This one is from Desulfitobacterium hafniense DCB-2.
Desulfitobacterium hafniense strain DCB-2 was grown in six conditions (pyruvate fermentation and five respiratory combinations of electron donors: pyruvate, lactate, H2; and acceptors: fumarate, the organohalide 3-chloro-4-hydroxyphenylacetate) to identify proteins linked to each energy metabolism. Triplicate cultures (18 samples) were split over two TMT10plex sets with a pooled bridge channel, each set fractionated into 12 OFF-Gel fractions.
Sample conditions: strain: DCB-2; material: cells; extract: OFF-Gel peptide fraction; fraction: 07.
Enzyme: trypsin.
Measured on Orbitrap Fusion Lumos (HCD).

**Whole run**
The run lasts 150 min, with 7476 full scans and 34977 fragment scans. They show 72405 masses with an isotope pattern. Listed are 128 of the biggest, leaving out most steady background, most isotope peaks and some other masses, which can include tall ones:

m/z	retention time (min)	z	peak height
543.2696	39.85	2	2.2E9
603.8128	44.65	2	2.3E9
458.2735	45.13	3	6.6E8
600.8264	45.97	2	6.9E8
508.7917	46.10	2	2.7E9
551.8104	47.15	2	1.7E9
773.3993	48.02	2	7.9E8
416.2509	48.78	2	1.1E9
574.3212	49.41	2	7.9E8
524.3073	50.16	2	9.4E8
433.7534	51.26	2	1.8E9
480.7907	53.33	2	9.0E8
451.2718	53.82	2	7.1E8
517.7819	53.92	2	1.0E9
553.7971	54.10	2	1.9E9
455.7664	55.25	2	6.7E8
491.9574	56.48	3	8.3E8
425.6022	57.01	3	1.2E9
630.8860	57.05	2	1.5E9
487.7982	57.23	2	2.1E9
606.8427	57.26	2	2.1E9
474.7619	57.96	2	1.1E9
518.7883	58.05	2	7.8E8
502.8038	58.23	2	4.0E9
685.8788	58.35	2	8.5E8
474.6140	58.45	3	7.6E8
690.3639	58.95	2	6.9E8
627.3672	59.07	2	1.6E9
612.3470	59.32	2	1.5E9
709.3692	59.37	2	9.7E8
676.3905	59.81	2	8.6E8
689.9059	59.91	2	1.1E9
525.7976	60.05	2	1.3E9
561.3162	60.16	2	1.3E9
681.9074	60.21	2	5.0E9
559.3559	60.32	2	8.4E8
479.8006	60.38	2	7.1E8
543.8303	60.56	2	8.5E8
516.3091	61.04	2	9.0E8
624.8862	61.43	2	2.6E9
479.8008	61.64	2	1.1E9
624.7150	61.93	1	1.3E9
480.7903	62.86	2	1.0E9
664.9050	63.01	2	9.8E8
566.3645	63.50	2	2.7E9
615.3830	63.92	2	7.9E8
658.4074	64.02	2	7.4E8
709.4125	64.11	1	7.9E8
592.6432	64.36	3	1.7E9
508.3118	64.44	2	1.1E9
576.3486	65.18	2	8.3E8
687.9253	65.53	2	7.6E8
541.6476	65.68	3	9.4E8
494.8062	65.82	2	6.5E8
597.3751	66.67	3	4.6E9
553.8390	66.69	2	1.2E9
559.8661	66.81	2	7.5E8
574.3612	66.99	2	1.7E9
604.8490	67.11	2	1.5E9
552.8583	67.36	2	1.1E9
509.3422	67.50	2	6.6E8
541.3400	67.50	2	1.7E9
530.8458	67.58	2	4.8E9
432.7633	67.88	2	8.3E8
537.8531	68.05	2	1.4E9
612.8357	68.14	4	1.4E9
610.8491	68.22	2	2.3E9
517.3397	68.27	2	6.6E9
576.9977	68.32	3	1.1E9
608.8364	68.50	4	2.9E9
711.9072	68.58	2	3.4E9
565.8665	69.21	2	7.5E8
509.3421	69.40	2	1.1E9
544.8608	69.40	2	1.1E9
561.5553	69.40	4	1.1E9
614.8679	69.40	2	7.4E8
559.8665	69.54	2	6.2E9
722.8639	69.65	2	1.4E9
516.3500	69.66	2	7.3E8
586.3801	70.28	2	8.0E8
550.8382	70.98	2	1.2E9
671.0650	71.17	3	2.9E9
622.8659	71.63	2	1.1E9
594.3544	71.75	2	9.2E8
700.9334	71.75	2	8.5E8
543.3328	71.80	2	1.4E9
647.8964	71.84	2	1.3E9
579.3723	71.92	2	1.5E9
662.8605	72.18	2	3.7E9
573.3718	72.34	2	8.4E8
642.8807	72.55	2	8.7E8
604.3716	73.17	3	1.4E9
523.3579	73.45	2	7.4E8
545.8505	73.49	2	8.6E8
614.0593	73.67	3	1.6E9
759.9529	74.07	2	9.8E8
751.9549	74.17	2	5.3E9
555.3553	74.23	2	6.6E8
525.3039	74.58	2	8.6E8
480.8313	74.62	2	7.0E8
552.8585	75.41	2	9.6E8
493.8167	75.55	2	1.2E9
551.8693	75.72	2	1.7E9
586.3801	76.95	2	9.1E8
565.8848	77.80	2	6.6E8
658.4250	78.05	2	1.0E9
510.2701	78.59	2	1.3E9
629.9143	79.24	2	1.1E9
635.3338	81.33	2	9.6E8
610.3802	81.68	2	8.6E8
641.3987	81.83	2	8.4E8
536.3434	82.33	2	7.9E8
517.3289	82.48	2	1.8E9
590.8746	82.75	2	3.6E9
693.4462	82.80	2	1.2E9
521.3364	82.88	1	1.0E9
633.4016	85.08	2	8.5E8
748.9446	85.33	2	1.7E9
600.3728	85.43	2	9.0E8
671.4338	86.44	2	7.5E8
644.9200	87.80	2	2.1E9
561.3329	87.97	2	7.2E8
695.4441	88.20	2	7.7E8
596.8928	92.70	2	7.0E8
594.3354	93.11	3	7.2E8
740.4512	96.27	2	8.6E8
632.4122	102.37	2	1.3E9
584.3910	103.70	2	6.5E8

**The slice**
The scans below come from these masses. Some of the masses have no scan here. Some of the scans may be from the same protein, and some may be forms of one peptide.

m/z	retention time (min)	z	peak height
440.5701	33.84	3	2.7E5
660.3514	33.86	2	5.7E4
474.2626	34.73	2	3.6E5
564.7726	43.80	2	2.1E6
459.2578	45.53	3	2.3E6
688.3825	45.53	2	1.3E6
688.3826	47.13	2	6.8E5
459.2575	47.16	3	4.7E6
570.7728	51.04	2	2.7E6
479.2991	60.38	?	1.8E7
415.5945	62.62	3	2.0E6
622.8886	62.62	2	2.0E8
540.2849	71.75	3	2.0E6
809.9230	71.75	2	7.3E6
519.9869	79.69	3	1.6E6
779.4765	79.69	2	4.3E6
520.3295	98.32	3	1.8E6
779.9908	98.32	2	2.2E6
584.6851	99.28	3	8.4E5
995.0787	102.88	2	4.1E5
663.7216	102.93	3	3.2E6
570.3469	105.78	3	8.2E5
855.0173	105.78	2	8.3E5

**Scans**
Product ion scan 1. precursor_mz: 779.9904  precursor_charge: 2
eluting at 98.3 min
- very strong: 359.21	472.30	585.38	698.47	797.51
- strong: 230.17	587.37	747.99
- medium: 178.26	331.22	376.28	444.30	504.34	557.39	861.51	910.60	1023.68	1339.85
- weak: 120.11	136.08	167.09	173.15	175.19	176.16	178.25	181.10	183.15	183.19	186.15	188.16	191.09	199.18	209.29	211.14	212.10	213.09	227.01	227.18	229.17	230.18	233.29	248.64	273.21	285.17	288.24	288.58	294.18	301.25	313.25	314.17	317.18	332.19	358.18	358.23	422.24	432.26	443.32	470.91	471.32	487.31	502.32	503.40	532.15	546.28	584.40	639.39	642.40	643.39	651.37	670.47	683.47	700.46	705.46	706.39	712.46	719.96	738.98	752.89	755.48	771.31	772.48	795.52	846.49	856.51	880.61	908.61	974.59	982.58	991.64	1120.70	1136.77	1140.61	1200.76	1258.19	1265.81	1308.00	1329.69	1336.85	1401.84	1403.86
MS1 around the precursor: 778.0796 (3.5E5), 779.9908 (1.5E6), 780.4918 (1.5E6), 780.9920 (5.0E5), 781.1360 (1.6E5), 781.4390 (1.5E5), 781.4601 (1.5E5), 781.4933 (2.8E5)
Sequence: [TMT6plex]-EIILPIM[Oxidation]QK[TMT6plex]
Est. probability: 99%
Peaks accounted for: int. LP-28 at 183.15 | int. II-28 at 199.18 | int. LP at 211.14 | int. II at 227.18 | intact tag at 230.17 | a1 at 331.22 | int. PIM[Oxidation] at 358.18 | b1 at 359.21 | y1 at 376.28 | a2 at 444.30 | b2 at 472.30 | y2-17 at 487.31 | y2 at 504.34 | a3 at 557.39 | b3 at 585.38 | y3-64 at 587.37 | y3 at 651.37 | a4 at 670.47 | b4 at 698.47 | y4-64 at 700.46 | p-64^2 at 747.99 | b5 at 795.52 | y5-64 at 797.51 | y5 at 861.51 | a6 at 880.61 | b6 at 908.61 | y6-64 at 910.60 | y6 at 974.59 | b7-64 at 991.64 | y7-64 at 1023.68 | y8-64 at 1136.77 | y8 at 1200.76

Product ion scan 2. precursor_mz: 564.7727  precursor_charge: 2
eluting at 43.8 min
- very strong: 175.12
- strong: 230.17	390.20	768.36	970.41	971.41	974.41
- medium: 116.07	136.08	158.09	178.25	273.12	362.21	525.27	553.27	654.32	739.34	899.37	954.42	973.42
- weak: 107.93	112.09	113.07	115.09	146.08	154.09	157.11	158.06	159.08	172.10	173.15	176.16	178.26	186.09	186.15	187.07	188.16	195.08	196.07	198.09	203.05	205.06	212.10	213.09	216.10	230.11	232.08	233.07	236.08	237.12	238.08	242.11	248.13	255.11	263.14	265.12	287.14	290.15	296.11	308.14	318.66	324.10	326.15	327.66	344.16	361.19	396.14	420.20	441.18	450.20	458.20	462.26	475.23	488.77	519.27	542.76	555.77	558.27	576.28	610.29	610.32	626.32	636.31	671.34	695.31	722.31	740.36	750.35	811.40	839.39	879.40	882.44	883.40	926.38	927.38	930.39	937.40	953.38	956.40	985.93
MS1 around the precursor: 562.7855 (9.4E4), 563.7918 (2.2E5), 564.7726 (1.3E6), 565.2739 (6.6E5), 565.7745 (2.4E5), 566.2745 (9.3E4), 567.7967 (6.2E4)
Sequence: [TMT6plex]-C[Carbamidomethyl]YTNADR
Est. probability: 99%
Peaks accounted for: Imm-R-17 at 112.09 | Imm-Y at 136.08 | y1-18 at 157.11 | y1-17 at 158.09 | int. AD-28 at 159.08 | y1 at 175.12 | int. NA at 186.09 | int. AD at 187.07 | int. TN-18 at 198.09 | int. TN at 216.10 | intact tag at 230.17 | int. YT-28 at 237.12 | int. YT at 265.12 | y2-17 at 273.12 | int. TNA at 287.14 | y2 at 290.15 | y3-17 at 344.16 | y3 at 361.19 | a1 at 362.21 | b1 at 390.20 | int. YTNA at 450.20 | y4-17 at 458.20 | y4 at 475.23 | a2 at 525.27 | b2 at 553.27 | p-18^2 at 555.77 | y5-18 at 558.27 | y5 at 576.28 | a3 at 626.32 | b3-18 at 636.31 | b3 at 654.32 | y6-17 at 722.31 | y6 at 739.34 | b4-18 at 750.35 | b4 at 768.36 | a5 at 811.40 | b5 at 839.39 | b6-17 at 937.40 | b6 at 954.42

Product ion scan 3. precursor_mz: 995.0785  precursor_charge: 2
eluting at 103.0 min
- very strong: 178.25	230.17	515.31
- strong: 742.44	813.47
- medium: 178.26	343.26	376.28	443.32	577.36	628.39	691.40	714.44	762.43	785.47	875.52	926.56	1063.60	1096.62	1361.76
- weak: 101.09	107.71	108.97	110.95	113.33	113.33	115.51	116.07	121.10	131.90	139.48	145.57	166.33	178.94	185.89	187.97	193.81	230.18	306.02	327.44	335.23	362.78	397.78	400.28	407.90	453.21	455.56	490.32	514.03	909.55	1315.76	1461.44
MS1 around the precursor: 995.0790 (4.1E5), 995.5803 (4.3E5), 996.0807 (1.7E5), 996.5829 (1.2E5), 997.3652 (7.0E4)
Sequence: [TMT6plex]-LGDINAITSIANSNK[TMT6plex]
Est. probability: 99%
Peaks accounted for: intact tag at 230.17 | b1 at 343.26 | y1 at 376.28 | b2 at 400.28 | y2 at 490.32 | b3 at 515.31 | y3 at 577.36 | b4 at 628.39 | y4 at 691.40 | a5 at 714.44 | b5 at 742.44 | y5 at 762.43 | a6 at 785.47 | b6 at 813.47 | y6 at 875.52 | b7 at 926.56 | y8 at 1063.60 | b9-18 at 1096.62 | y11 at 1361.76

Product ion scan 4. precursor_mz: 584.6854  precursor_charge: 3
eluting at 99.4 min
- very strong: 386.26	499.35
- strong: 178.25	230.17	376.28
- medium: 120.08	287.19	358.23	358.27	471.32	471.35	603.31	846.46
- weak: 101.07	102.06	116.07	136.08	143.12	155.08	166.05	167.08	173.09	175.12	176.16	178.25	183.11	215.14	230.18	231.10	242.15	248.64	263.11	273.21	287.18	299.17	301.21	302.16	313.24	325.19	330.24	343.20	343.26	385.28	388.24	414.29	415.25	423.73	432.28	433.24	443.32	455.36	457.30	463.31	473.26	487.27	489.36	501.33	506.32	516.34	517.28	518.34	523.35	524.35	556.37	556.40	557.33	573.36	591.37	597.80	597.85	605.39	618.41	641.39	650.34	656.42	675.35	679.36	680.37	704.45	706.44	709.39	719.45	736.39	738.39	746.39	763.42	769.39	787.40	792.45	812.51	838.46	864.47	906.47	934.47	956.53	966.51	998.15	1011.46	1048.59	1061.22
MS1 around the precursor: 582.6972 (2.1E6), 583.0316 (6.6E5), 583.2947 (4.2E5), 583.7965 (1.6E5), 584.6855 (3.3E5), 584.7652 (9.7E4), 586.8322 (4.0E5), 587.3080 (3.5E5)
Sequence: [TMT6plex]-EQYLTLALQSK[TMT6plex]
Est. probability: 90%
Peaks accounted for: Imm-Q at 101.07 | Imm-E at 102.06 | Imm-Y at 136.08 | intact tag at 230.17 | y3-18^2 at 287.18 | y1-18 at 358.27 | y1 at 376.28 | y2 at 463.31 | b2 at 487.27 | y3-18 at 573.36 | y3 at 591.37 | b3 at 650.34 | y4 at 704.45 | b4-17 at 746.39 | b4 at 763.42 | b5-18 at 846.46 | b5 at 864.47 | b7 at 1048.59

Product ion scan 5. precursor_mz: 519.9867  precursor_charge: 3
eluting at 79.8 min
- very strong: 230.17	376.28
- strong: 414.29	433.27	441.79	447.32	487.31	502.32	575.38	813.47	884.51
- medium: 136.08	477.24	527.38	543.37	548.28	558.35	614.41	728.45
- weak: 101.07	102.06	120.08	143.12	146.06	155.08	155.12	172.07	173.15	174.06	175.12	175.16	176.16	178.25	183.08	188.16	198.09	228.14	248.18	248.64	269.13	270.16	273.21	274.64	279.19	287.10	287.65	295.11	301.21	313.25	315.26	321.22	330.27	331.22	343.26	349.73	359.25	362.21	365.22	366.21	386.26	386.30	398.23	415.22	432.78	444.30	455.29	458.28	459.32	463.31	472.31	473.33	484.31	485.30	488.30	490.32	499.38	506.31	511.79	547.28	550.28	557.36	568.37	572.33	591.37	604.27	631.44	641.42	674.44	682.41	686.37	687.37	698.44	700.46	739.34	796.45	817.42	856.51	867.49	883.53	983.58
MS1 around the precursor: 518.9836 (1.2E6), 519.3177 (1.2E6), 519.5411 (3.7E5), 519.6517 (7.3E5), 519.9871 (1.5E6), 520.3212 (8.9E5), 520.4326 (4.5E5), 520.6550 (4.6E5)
Sequence: [TMT6plex]-ALLNGDAVQAK[TMT6plex]
Est. probability: 99%
Peaks accounted for: Imm-Q at 101.07 | int. NG at 172.07 | int. LN at 228.14 | intact tag at 230.17 | a1 at 273.21 | int. NGD at 287.10 | b1 at 301.21 | y1-17 at 359.25 | y1 at 376.28 | a2 at 386.30 | b2 at 414.29 | y2 at 447.32 | a3 at 499.38 | b3 at 527.38 | y3-18 at 557.36 | y3-17 at 558.35 | y3 at 575.38 | b4 at 641.42 | y4 at 674.44 | b5 at 698.44 | y5-17 at 728.45 | b6-17 at 796.45 | b6 at 813.47 | a7 at 856.51 | b7-17 at 867.49 | b7 at 884.51 | b8 at 983.58

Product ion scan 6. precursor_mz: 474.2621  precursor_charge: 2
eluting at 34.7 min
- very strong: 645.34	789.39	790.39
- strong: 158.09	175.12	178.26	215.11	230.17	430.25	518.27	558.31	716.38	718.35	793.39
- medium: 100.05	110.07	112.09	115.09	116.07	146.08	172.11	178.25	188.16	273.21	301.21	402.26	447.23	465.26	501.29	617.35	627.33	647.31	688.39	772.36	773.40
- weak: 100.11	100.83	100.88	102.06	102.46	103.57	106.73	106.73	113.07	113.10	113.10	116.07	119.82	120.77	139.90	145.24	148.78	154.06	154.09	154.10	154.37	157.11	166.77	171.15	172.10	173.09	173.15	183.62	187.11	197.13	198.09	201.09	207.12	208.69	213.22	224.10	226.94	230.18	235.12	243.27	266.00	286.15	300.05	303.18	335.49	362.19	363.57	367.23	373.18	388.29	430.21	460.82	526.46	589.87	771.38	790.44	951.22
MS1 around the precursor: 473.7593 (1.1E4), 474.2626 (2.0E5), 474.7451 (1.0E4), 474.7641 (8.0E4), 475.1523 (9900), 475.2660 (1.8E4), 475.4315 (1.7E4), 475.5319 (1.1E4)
Sequence: [TMT6plex]-AEAGSAGR
Est. probability: 99%
Peaks accounted for: Imm-E at 102.06 | Imm-R-17 at 112.09 | y1-18 at 157.11 | y1-17 at 158.09 | int. EA-28 at 173.09 | y1 at 175.12 | int. EA at 201.09 | y2-17 at 215.11 | intact tag at 230.17 | a1 at 273.21 | y3-17 at 286.15 | b1 at 301.21 | y3 at 303.18 | y4-17 at 373.18 | a2 at 402.26 | y5-17 at 430.21 | b2 at 430.25 | y5 at 447.23 | p-18^2 at 465.26 | b3 at 501.29 | y6 at 518.27 | b4 at 558.31 | a5 at 617.35 | b5-18 at 627.33 | b5 at 645.34 | y7 at 647.31 | a6 at 688.39 | b6 at 716.38 | b7 at 773.40

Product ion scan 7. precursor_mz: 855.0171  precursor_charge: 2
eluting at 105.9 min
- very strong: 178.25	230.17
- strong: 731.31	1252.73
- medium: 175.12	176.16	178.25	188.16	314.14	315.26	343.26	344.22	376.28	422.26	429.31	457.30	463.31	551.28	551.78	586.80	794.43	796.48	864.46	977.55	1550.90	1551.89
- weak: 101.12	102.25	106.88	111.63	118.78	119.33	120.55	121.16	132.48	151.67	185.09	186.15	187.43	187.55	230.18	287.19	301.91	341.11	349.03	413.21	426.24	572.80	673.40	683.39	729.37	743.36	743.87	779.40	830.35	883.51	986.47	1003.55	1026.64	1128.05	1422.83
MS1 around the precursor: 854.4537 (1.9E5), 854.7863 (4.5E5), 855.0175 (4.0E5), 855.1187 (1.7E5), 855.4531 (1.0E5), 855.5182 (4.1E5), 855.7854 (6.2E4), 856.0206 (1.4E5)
Sequence: [TMT6plex]-GGLPELSPSLQIIR
Est. probability: 99%
Peaks accounted for: y1 at 175.12 | intact tag at 230.17 | b1 at 287.19 | b2 at 344.22 | a3 at 429.31 | b3 at 457.30 | b5 at 683.39 | b6 at 796.48 | b7 at 883.51 | y9 at 1026.64 | y11 at 1252.73 | y13 at 1422.83

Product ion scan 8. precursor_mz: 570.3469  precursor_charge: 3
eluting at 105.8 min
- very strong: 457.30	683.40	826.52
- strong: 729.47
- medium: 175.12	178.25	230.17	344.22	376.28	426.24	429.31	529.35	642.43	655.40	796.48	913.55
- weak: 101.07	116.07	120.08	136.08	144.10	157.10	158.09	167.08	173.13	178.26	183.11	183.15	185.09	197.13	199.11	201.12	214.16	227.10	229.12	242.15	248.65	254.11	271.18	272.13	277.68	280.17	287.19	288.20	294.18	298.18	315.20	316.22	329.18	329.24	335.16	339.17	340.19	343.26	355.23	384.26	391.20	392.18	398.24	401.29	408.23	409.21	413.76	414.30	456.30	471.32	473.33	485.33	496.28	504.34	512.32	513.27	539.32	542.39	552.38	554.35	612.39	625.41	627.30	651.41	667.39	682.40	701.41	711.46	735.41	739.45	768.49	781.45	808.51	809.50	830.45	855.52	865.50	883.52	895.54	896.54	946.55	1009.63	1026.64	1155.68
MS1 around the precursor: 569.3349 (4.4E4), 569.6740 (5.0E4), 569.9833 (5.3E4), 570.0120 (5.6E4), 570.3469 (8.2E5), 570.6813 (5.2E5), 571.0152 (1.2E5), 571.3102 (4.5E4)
Same neutral mass as scan 7, at another charge and at about the same time. The peaks in common include that scan's b1, b2, b3, b5, b6, b7, y1 and y9.
Sequence: [TMT6plex]-GGLPELSPSLQIIR
Est. probability: 99%
Peaks accounted for: Imm-Q at 101.07 | int. SP-28 at 157.10 | y1-17 at 158.09 | int. SP-18 at 167.08 | int. LS-28 at 173.13 | y1 at 175.12 | int. LS-18 at 183.11 | int. SP at 185.09 | int. PE-28 at 199.11 | int. LS at 201.12 | int. LQ-28 at 214.16 | int. PE at 227.10 | intact tag at 230.17 | int. LQ at 242.15 | int. SPS-18 at 254.11 | y2-17 at 271.18 | int. SPS at 272.13 | int. LSP-18 at 280.17 | b1 at 287.19 | y2 at 288.20 | int. LSP at 298.18 | a2 at 316.22 | int. SLQ at 329.18 | int. LPE at 340.19 | b2 at 344.22 | int. LQI at 355.23 | y3-17 at 384.26 | y3 at 401.29 | y7^2 at 413.76 | int. PSLQ at 426.24 | a3 at 429.31 | b3 at 457.30 | y4-17 at 512.32 | y4 at 529.35 | int. PSLQI at 539.32 | b4 at 554.35 | y5-17 at 625.41 | y5 at 642.43 | a5 at 655.40 | b5 at 683.40 | y6-18 at 711.46 | y6 at 729.47 | a6 at 768.49 | b6 at 796.48 | y7-18 at 808.51 | y7-17 at 809.50 | y7 at 826.52 | a7 at 855.52 | b7-18 at 865.50 | b7 at 883.52 | y8-18 at 895.54 | y8 at 913.55 | y9 at 1026.64 | y10 at 1155.68

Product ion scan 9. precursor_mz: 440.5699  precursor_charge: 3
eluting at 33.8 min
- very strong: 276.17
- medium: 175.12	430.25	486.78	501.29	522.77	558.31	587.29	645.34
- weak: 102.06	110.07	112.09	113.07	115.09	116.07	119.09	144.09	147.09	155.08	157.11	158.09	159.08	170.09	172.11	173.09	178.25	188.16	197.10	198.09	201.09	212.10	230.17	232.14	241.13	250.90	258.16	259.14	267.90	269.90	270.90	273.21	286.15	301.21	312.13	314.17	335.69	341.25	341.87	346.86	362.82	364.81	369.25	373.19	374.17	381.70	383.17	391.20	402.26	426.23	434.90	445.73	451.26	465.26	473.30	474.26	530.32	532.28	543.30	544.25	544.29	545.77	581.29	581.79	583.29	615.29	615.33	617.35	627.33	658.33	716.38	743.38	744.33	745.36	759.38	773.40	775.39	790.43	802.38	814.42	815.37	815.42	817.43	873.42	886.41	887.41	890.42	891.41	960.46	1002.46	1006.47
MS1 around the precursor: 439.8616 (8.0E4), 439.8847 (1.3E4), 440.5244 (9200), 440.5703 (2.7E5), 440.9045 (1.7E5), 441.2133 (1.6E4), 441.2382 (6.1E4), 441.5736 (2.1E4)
Relative to scan 6, the neutral mass is about 372.18 Da heavier. Recurring here: that scan's b1, b2, b3, b4, b5, b6, b7 and y1.
Sequence: [TMT6plex]-AEAGSAGRDTR
Est. probability: 99%
Peaks accounted for: Imm-E at 102.06 | Imm-R-17 at 112.09 | y1-18 at 157.11 | y1-17 at 158.09 | int. SA at 159.08 | int. EA-28 at 173.09 | y1 at 175.12 | int. EA at 201.09 | intact tag at 230.17 | y2-18 at 258.16 | y2-17 at 259.14 | a1 at 273.21 | y2 at 276.17 | b1 at 301.21 | y3-18 at 373.19 | y3-17 at 374.17 | y7^2 at 381.70 | y3 at 391.20 | a2 at 402.26 | b2 at 430.25 | y9^2 at 445.73 | b8^2 at 465.26 | a3 at 473.30 | b3 at 501.29 | b9^2 at 522.77 | a4 at 530.32 | b4 at 558.31 | y5-17 at 587.29 | a5 at 617.35 | b5-18 at 627.33 | b5 at 645.34 | y6-17 at 658.33 | b6 at 716.38 | y7-17 at 745.36 | b7 at 773.40 | y8-17 at 802.38 | y9-17 at 873.42 | y10-17 at 1002.46

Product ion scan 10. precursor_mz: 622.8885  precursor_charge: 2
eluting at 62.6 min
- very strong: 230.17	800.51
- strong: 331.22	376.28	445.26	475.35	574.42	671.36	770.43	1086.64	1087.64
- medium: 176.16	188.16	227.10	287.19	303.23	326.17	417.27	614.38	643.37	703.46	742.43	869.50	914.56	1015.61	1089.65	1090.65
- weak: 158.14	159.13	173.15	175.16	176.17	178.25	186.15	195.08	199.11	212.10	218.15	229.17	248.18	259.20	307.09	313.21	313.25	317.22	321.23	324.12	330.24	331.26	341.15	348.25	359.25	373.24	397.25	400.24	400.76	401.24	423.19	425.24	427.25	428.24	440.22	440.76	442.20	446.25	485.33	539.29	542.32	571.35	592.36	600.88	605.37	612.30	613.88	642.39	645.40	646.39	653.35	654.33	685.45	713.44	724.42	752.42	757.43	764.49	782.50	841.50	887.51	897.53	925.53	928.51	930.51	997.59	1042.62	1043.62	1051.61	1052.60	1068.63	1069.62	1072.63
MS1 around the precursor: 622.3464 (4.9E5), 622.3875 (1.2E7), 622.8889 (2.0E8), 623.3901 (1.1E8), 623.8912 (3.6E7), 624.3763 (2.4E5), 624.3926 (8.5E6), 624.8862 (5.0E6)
Sequence: [TMT6plex]-TNPEVVK[TMT6plex]
Est. probability: 99%
Peaks accounted for: int. PE-28 at 199.11 | int. NP at 212.10 | int. PE at 227.10 | intact tag at 230.17 | a1 at 303.23 | int. PEV at 326.17 | b1 at 331.22 | int. NPE at 341.15 | y1-17 at 359.25 | y1 at 376.28 | y5^2 at 400.76 | a2 at 417.27 | int. PEVV at 425.24 | b2-18 at 427.25 | b2-17 at 428.24 | int. NPEV at 440.22 | b2 at 445.26 | y2 at 475.35 | b3 at 542.32 | y3 at 574.42 | p-18^2 at 613.88 | p-17^2 at 614.38 | a4 at 643.37 | b4-18 at 653.35 | b4-17 at 654.33 | b4 at 671.36 | y4-18 at 685.45 | y4 at 703.46 | a5 at 742.43 | b5-18 at 752.42 | b5 at 770.43 | y5-18 at 782.50 | y5 at 800.51 | a6 at 841.50 | b6 at 869.50 | y6-17 at 897.53 | y6 at 914.56

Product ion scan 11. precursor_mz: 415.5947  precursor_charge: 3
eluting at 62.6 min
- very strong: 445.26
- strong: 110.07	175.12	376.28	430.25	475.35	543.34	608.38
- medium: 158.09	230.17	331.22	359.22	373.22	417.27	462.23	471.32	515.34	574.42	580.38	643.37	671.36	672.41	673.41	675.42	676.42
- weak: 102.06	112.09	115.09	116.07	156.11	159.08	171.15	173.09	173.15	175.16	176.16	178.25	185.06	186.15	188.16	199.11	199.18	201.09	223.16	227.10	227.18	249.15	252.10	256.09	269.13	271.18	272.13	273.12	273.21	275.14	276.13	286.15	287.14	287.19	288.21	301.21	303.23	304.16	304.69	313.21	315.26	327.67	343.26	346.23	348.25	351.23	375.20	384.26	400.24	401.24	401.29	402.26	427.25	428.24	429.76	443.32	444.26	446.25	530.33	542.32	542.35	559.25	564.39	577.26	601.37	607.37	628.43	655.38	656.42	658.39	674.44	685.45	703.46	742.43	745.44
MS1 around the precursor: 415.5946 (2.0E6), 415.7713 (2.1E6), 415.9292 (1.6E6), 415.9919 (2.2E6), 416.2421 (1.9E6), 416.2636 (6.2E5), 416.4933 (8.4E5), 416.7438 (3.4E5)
The same neutral mass as scan 10, at another charge and at about the same time. Recurring here: scan 10's b1, b2, b3, b4, y1, y2, y3 and y4.
Sequence: [TMT6plex]-TNPEVVK[TMT6plex]
Est. probability: 98%
Peaks accounted for: Imm-E at 102.06 | intact tag at 230.17 | a1 at 303.23 | b1 at 331.22 | y1 at 376.28 | a2 at 417.27 | b2-18 at 427.25 | b2-17 at 428.24 | b2 at 445.26 | y2 at 475.35 | b3 at 542.32 | y3 at 574.42 | a4 at 643.37 | b4 at 671.36 | y4-18 at 685.45 | y4 at 703.46

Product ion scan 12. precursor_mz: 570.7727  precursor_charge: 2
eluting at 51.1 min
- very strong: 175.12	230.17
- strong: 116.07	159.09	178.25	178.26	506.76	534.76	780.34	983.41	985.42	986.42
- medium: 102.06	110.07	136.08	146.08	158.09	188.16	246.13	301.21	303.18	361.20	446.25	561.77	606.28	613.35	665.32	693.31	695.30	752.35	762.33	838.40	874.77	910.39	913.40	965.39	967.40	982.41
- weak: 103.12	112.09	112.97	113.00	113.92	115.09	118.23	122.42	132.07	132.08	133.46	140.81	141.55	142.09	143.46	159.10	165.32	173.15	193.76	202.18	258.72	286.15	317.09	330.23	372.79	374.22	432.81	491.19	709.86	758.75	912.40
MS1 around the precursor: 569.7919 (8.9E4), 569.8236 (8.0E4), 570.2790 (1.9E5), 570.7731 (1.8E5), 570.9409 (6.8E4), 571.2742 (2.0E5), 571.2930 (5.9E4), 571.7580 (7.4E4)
Sequence: [TMT6plex]-SEC[Carbamidomethyl]SSWR
Est. probability: 90%
Peaks accounted for: Imm-E at 102.06 | Imm-R-17 at 112.09 | y1-17 at 158.09 | Imm-W at 159.09 | y1 at 175.12 | intact tag at 230.17 | y2 at 361.20 | b2 at 446.25 | p-18^2 at 561.77 | b3 at 606.28 | a4 at 665.32 | b4 at 693.31 | y5 at 695.30 | a5 at 752.35 | b5-18 at 762.33 | b5 at 780.34

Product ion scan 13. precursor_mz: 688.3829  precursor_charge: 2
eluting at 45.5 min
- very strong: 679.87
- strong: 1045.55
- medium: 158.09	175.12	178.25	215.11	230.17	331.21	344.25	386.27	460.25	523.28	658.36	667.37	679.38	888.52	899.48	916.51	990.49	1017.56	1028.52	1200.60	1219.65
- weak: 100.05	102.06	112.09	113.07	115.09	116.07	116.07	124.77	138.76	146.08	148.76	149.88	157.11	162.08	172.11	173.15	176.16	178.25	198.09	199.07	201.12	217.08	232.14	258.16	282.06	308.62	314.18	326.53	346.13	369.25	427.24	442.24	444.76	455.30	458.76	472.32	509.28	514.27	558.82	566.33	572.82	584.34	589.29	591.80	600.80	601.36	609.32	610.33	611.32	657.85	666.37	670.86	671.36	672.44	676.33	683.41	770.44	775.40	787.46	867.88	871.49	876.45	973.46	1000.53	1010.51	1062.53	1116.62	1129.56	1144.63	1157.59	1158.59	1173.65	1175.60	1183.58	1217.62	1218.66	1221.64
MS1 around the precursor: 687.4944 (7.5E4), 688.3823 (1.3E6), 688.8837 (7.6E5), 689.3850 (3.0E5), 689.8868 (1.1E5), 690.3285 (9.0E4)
Sequence: [TMT6plex]-RNTVSEEVGR
Est. probability: 99%
Peaks accounted for: Imm-E at 102.06 | Imm-R-17 at 112.09 | y1-18 at 157.11 | y1-17 at 158.09 | y1 at 175.12 | int. SE-18 at 199.07 | int. TV at 201.12 | y2-17 at 215.11 | int. SE at 217.08 | intact tag at 230.17 | y2 at 232.14 | y3-17 at 314.18 | y3 at 331.21 | int. SEE at 346.13 | b1 at 386.27 | y4-18 at 442.24 | b6^2 at 458.76 | y4 at 460.25 | a2 at 472.32 | b7-18^2 at 514.27 | b7^2 at 523.28 | b8^2 at 572.82 | b3-17 at 584.34 | y5 at 589.29 | b3 at 601.36 | y6 at 676.33 | p-18^2 at 679.38 | p-17^2 at 679.87 | b4-17 at 683.41 | b5-17 at 770.44 | y7 at 775.40 | b5 at 787.46 | y8 at 876.45 | a6 at 888.52 | b6-17 at 899.48 | b6 at 916.51 | y9-17 at 973.46 | y9 at 990.49 | a7 at 1017.56 | b7-17 at 1028.52 | b7 at 1045.55 | a8 at 1116.62 | b8 at 1144.63

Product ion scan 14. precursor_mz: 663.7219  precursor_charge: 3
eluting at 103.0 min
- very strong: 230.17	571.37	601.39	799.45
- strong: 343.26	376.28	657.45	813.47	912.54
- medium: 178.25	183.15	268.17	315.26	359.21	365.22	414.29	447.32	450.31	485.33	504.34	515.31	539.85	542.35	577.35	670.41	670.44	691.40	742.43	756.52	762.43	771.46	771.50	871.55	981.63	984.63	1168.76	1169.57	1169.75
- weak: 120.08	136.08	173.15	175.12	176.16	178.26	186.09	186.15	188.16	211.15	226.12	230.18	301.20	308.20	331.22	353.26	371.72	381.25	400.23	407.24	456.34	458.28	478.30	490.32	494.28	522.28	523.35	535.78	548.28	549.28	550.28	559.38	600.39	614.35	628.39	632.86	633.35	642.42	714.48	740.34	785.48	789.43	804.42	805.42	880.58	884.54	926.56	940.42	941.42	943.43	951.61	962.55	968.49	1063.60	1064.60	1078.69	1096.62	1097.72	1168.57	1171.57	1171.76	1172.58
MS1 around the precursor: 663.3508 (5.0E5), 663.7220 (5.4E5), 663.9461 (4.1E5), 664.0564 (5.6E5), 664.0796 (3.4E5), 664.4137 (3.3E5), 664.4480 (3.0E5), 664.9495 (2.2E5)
The same neutral mass as scan 3, in a different charge state and at about the same time. The peaks in common include that scan's b6, b7, y1, y2, y3, y4, y5 and y8.
Sequence: [TMT6plex]-LGDINAITSIANSNK[TMT6plex]
Est. probability: 99%
Peaks accounted for: intact tag at 230.17 | a1 at 315.26 | b1 at 343.26 | y1 at 376.28 | y2 at 490.32 | b3 at 515.31 | y3 at 577.35 | b4 at 628.39 | y4 at 691.40 | b5 at 742.43 | y5 at 762.43 | a6 at 785.48 | b6 at 813.47 | b7 at 926.56 | y7 at 962.55 | y8 at 1063.60 | y8+i at 1064.60 | b9-18 at 1096.62
Further peaks fit a co-eluting peptide: [TMT6plex]-ILDVPLAK[TMT6plex] (2+, m/z 663.95): y2 at 447.32 | b2 at 456.34 | b3 at 571.37 | y4 at 657.45 | b4 at 670.44 | y5 at 756.52 | y6 at 871.55 | b6 at 880.58 | b7 at 951.61 | y7 at 984.63

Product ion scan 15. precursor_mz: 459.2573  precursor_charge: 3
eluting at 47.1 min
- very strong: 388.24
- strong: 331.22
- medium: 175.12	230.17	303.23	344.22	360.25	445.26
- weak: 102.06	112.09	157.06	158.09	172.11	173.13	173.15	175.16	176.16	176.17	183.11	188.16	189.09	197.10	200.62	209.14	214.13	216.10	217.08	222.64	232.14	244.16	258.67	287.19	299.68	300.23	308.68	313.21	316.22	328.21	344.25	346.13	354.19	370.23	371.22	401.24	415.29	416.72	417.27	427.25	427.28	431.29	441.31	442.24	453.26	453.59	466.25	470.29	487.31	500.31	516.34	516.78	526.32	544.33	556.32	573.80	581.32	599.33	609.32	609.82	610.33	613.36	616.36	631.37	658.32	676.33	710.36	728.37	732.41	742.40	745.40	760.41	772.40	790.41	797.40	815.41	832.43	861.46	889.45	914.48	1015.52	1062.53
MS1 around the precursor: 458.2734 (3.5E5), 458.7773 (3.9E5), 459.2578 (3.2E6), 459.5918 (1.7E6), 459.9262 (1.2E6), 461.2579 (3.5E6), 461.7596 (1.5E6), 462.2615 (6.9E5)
Sequence: [TMT6plex]-NTVSEEVGRR
Est. probability: 99%
Peaks accounted for: Imm-E at 102.06 | Imm-R-17 at 112.09 | y1-17 at 158.09 | y1 at 175.12 | int. SE-28 at 189.09 | int. GR at 214.13 | int. SE at 217.08 | intact tag at 230.17 | y4^2 at 244.16 | y5-18^2 at 299.68 | y5^2 at 308.68 | y2-18 at 313.21 | a1 at 316.22 | y2 at 331.22 | b1 at 344.22 | int. SEE at 346.13 | y3-18 at 370.23 | y3-17 at 371.22 | y3 at 388.24 | y7^2 at 416.72 | a2 at 417.27 | b2-18 at 427.25 | int. EVGR at 442.24 | b2 at 445.26 | p-18^3 at 453.26 | p-18^3+i at 453.59 | y8^2 at 466.25 | y4-17 at 470.29 | y4 at 487.31 | a3 at 516.34 | y9^2 at 516.78 | b3-18 at 526.32 | b3 at 544.33 | y5-17 at 599.33 | b4-18 at 613.36 | y5 at 616.36 | b4 at 631.37 | y6-17 at 728.37 | a5 at 732.41 | b5-18 at 742.40 | y6 at 745.40 | b5 at 760.41 | y7-17 at 815.41 | y7 at 832.43 | a6 at 861.46 | b6 at 889.45 | y8-17 at 914.48 | y9-17 at 1015.52

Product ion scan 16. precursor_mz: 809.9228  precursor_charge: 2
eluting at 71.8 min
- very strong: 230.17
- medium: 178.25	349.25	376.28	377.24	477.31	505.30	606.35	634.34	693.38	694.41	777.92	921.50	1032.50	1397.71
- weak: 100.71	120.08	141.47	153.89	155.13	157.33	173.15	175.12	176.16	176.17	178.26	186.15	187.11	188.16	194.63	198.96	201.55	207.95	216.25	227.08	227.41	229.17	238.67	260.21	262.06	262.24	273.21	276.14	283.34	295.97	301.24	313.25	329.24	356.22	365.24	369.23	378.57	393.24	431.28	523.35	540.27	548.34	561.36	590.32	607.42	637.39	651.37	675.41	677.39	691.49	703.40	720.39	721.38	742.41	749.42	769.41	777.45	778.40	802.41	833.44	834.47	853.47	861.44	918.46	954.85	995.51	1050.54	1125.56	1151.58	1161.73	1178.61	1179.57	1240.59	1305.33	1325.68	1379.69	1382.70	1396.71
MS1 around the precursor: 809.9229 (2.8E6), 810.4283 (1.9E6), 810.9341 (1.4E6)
Sequence: [TMT6plex]-FQESGM[Oxidation]GNFK[TMT6plex]
Est. probability: 99%
Peaks accounted for: Imm-F at 120.08 | intact tag at 230.17 | a1 at 349.25 | y1 at 376.28 | b1 at 377.24 | a2 at 477.31 | b2 at 505.30 | y2 at 523.35 | a3 at 606.35 | b3 at 634.34 | y3 at 637.39 | y4-17 at 677.39 | a4 at 693.38 | y4 at 694.41 | b4 at 721.38 | y5-64 at 777.45 | p-64^2 at 777.92 | b5 at 778.40 | y6-64 at 834.47 | b6-64 at 861.44 | b7-64 at 918.46 | y7-64 at 921.50 | b8-64 at 1032.50 | y8-64 at 1050.54 | y9-64 at 1178.61 | b9-64 at 1179.57

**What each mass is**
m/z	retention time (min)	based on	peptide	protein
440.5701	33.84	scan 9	[TMT6plex]-AEAGSAGRDTR	serS
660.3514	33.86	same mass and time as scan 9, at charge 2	[TMT6plex]-AEAGSAGRDTR	serS
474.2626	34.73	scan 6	[TMT6plex]-AEAGSAGR	serS
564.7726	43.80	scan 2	[TMT6plex]-C[Carbamidomethyl]YTNADR	Uncharacterized protein (B8G070)
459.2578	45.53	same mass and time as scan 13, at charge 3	[TMT6plex]-RNTVSEEVGR	serS
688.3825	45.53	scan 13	[TMT6plex]-RNTVSEEVGR	serS
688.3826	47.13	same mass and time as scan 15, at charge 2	[TMT6plex]-NTVSEEVGRR	serS
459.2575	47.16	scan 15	[TMT6plex]-NTVSEEVGRR	serS
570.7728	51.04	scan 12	[TMT6plex]-SEC[Carbamidomethyl]SSWR	Superfamily I DNA/RNA helicase (B8FV53)
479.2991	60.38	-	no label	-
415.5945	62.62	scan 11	[TMT6plex]-TNPEVVK[TMT6plex]	serS
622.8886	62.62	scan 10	[TMT6plex]-TNPEVVK[TMT6plex]	serS
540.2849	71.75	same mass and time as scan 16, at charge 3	[TMT6plex]-FQESGM[Oxidation]GNFK[TMT6plex]	Uncharacterized protein (B8G070)
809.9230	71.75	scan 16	[TMT6plex]-FQESGM[Oxidation]GNFK[TMT6plex]	Uncharacterized protein (B8G070)
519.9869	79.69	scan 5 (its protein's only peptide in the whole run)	[TMT6plex]-ALLNGDAVQAK[TMT6plex]	Riboflavin biosynthesis protein (B8FR02) (rests on one peptide)
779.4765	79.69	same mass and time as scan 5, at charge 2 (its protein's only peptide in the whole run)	[TMT6plex]-ALLNGDAVQAK[TMT6plex]	Riboflavin biosynthesis protein (B8FR02) (rests on one peptide)
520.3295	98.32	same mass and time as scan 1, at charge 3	[TMT6plex]-EIILPIM[Oxidation]QK[TMT6plex]	Superfamily I DNA/RNA helicase (B8FV53)
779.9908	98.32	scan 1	[TMT6plex]-EIILPIM[Oxidation]QK[TMT6plex]	Superfamily I DNA/RNA helicase (B8FV53)
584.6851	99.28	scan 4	[TMT6plex]-EQYLTLALQSK[TMT6plex]	Non-specific serine/threonine protein kinase (B8FUB3)
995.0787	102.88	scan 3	[TMT6plex]-LGDINAITSIANSNK[TMT6plex]	Superfamily I DNA/RNA helicase (B8FV53)
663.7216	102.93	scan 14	[TMT6plex]-LGDINAITSIANSNK[TMT6plex]	Superfamily I DNA/RNA helicase (B8FV53)
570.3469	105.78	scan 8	[TMT6plex]-GGLPELSPSLQIIR	Non-specific serine/threonine protein kinase (B8FUB3)
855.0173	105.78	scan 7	[TMT6plex]-GGLPELSPSLQIIR	Non-specific serine/threonine protein kinase (B8FUB3)

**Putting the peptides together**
- Scans 1, 3, 12 and 14: 3 peptides of Superfamily I DNA/RNA helicase (Dhaf_0634, B8FV53). These scans cover residues 97-111, 745-751 and 1138-1146 of its 1584 residues.
- Scans 2 and 16: 2 peptides of Uncharacterized protein (Dhaf_3108, B8G070). These scans cover residues 21-27 and 128-137 of its 175 residues.
- Scans 4, 7 and 8: 2 peptides of Non-specific serine/threonine protein kinase (Dhaf_2499, B8FUB3). These scans cover residues 258-271 and 284-294 of its 1082 residues.
- Scans 6, 9, 10, 11, 13 and 15: 5 peptides of Serine--tRNA ligase (serS, B8FXX3). These scans cover residues 9-15, 51-61 and 261-271 of its 421 residues.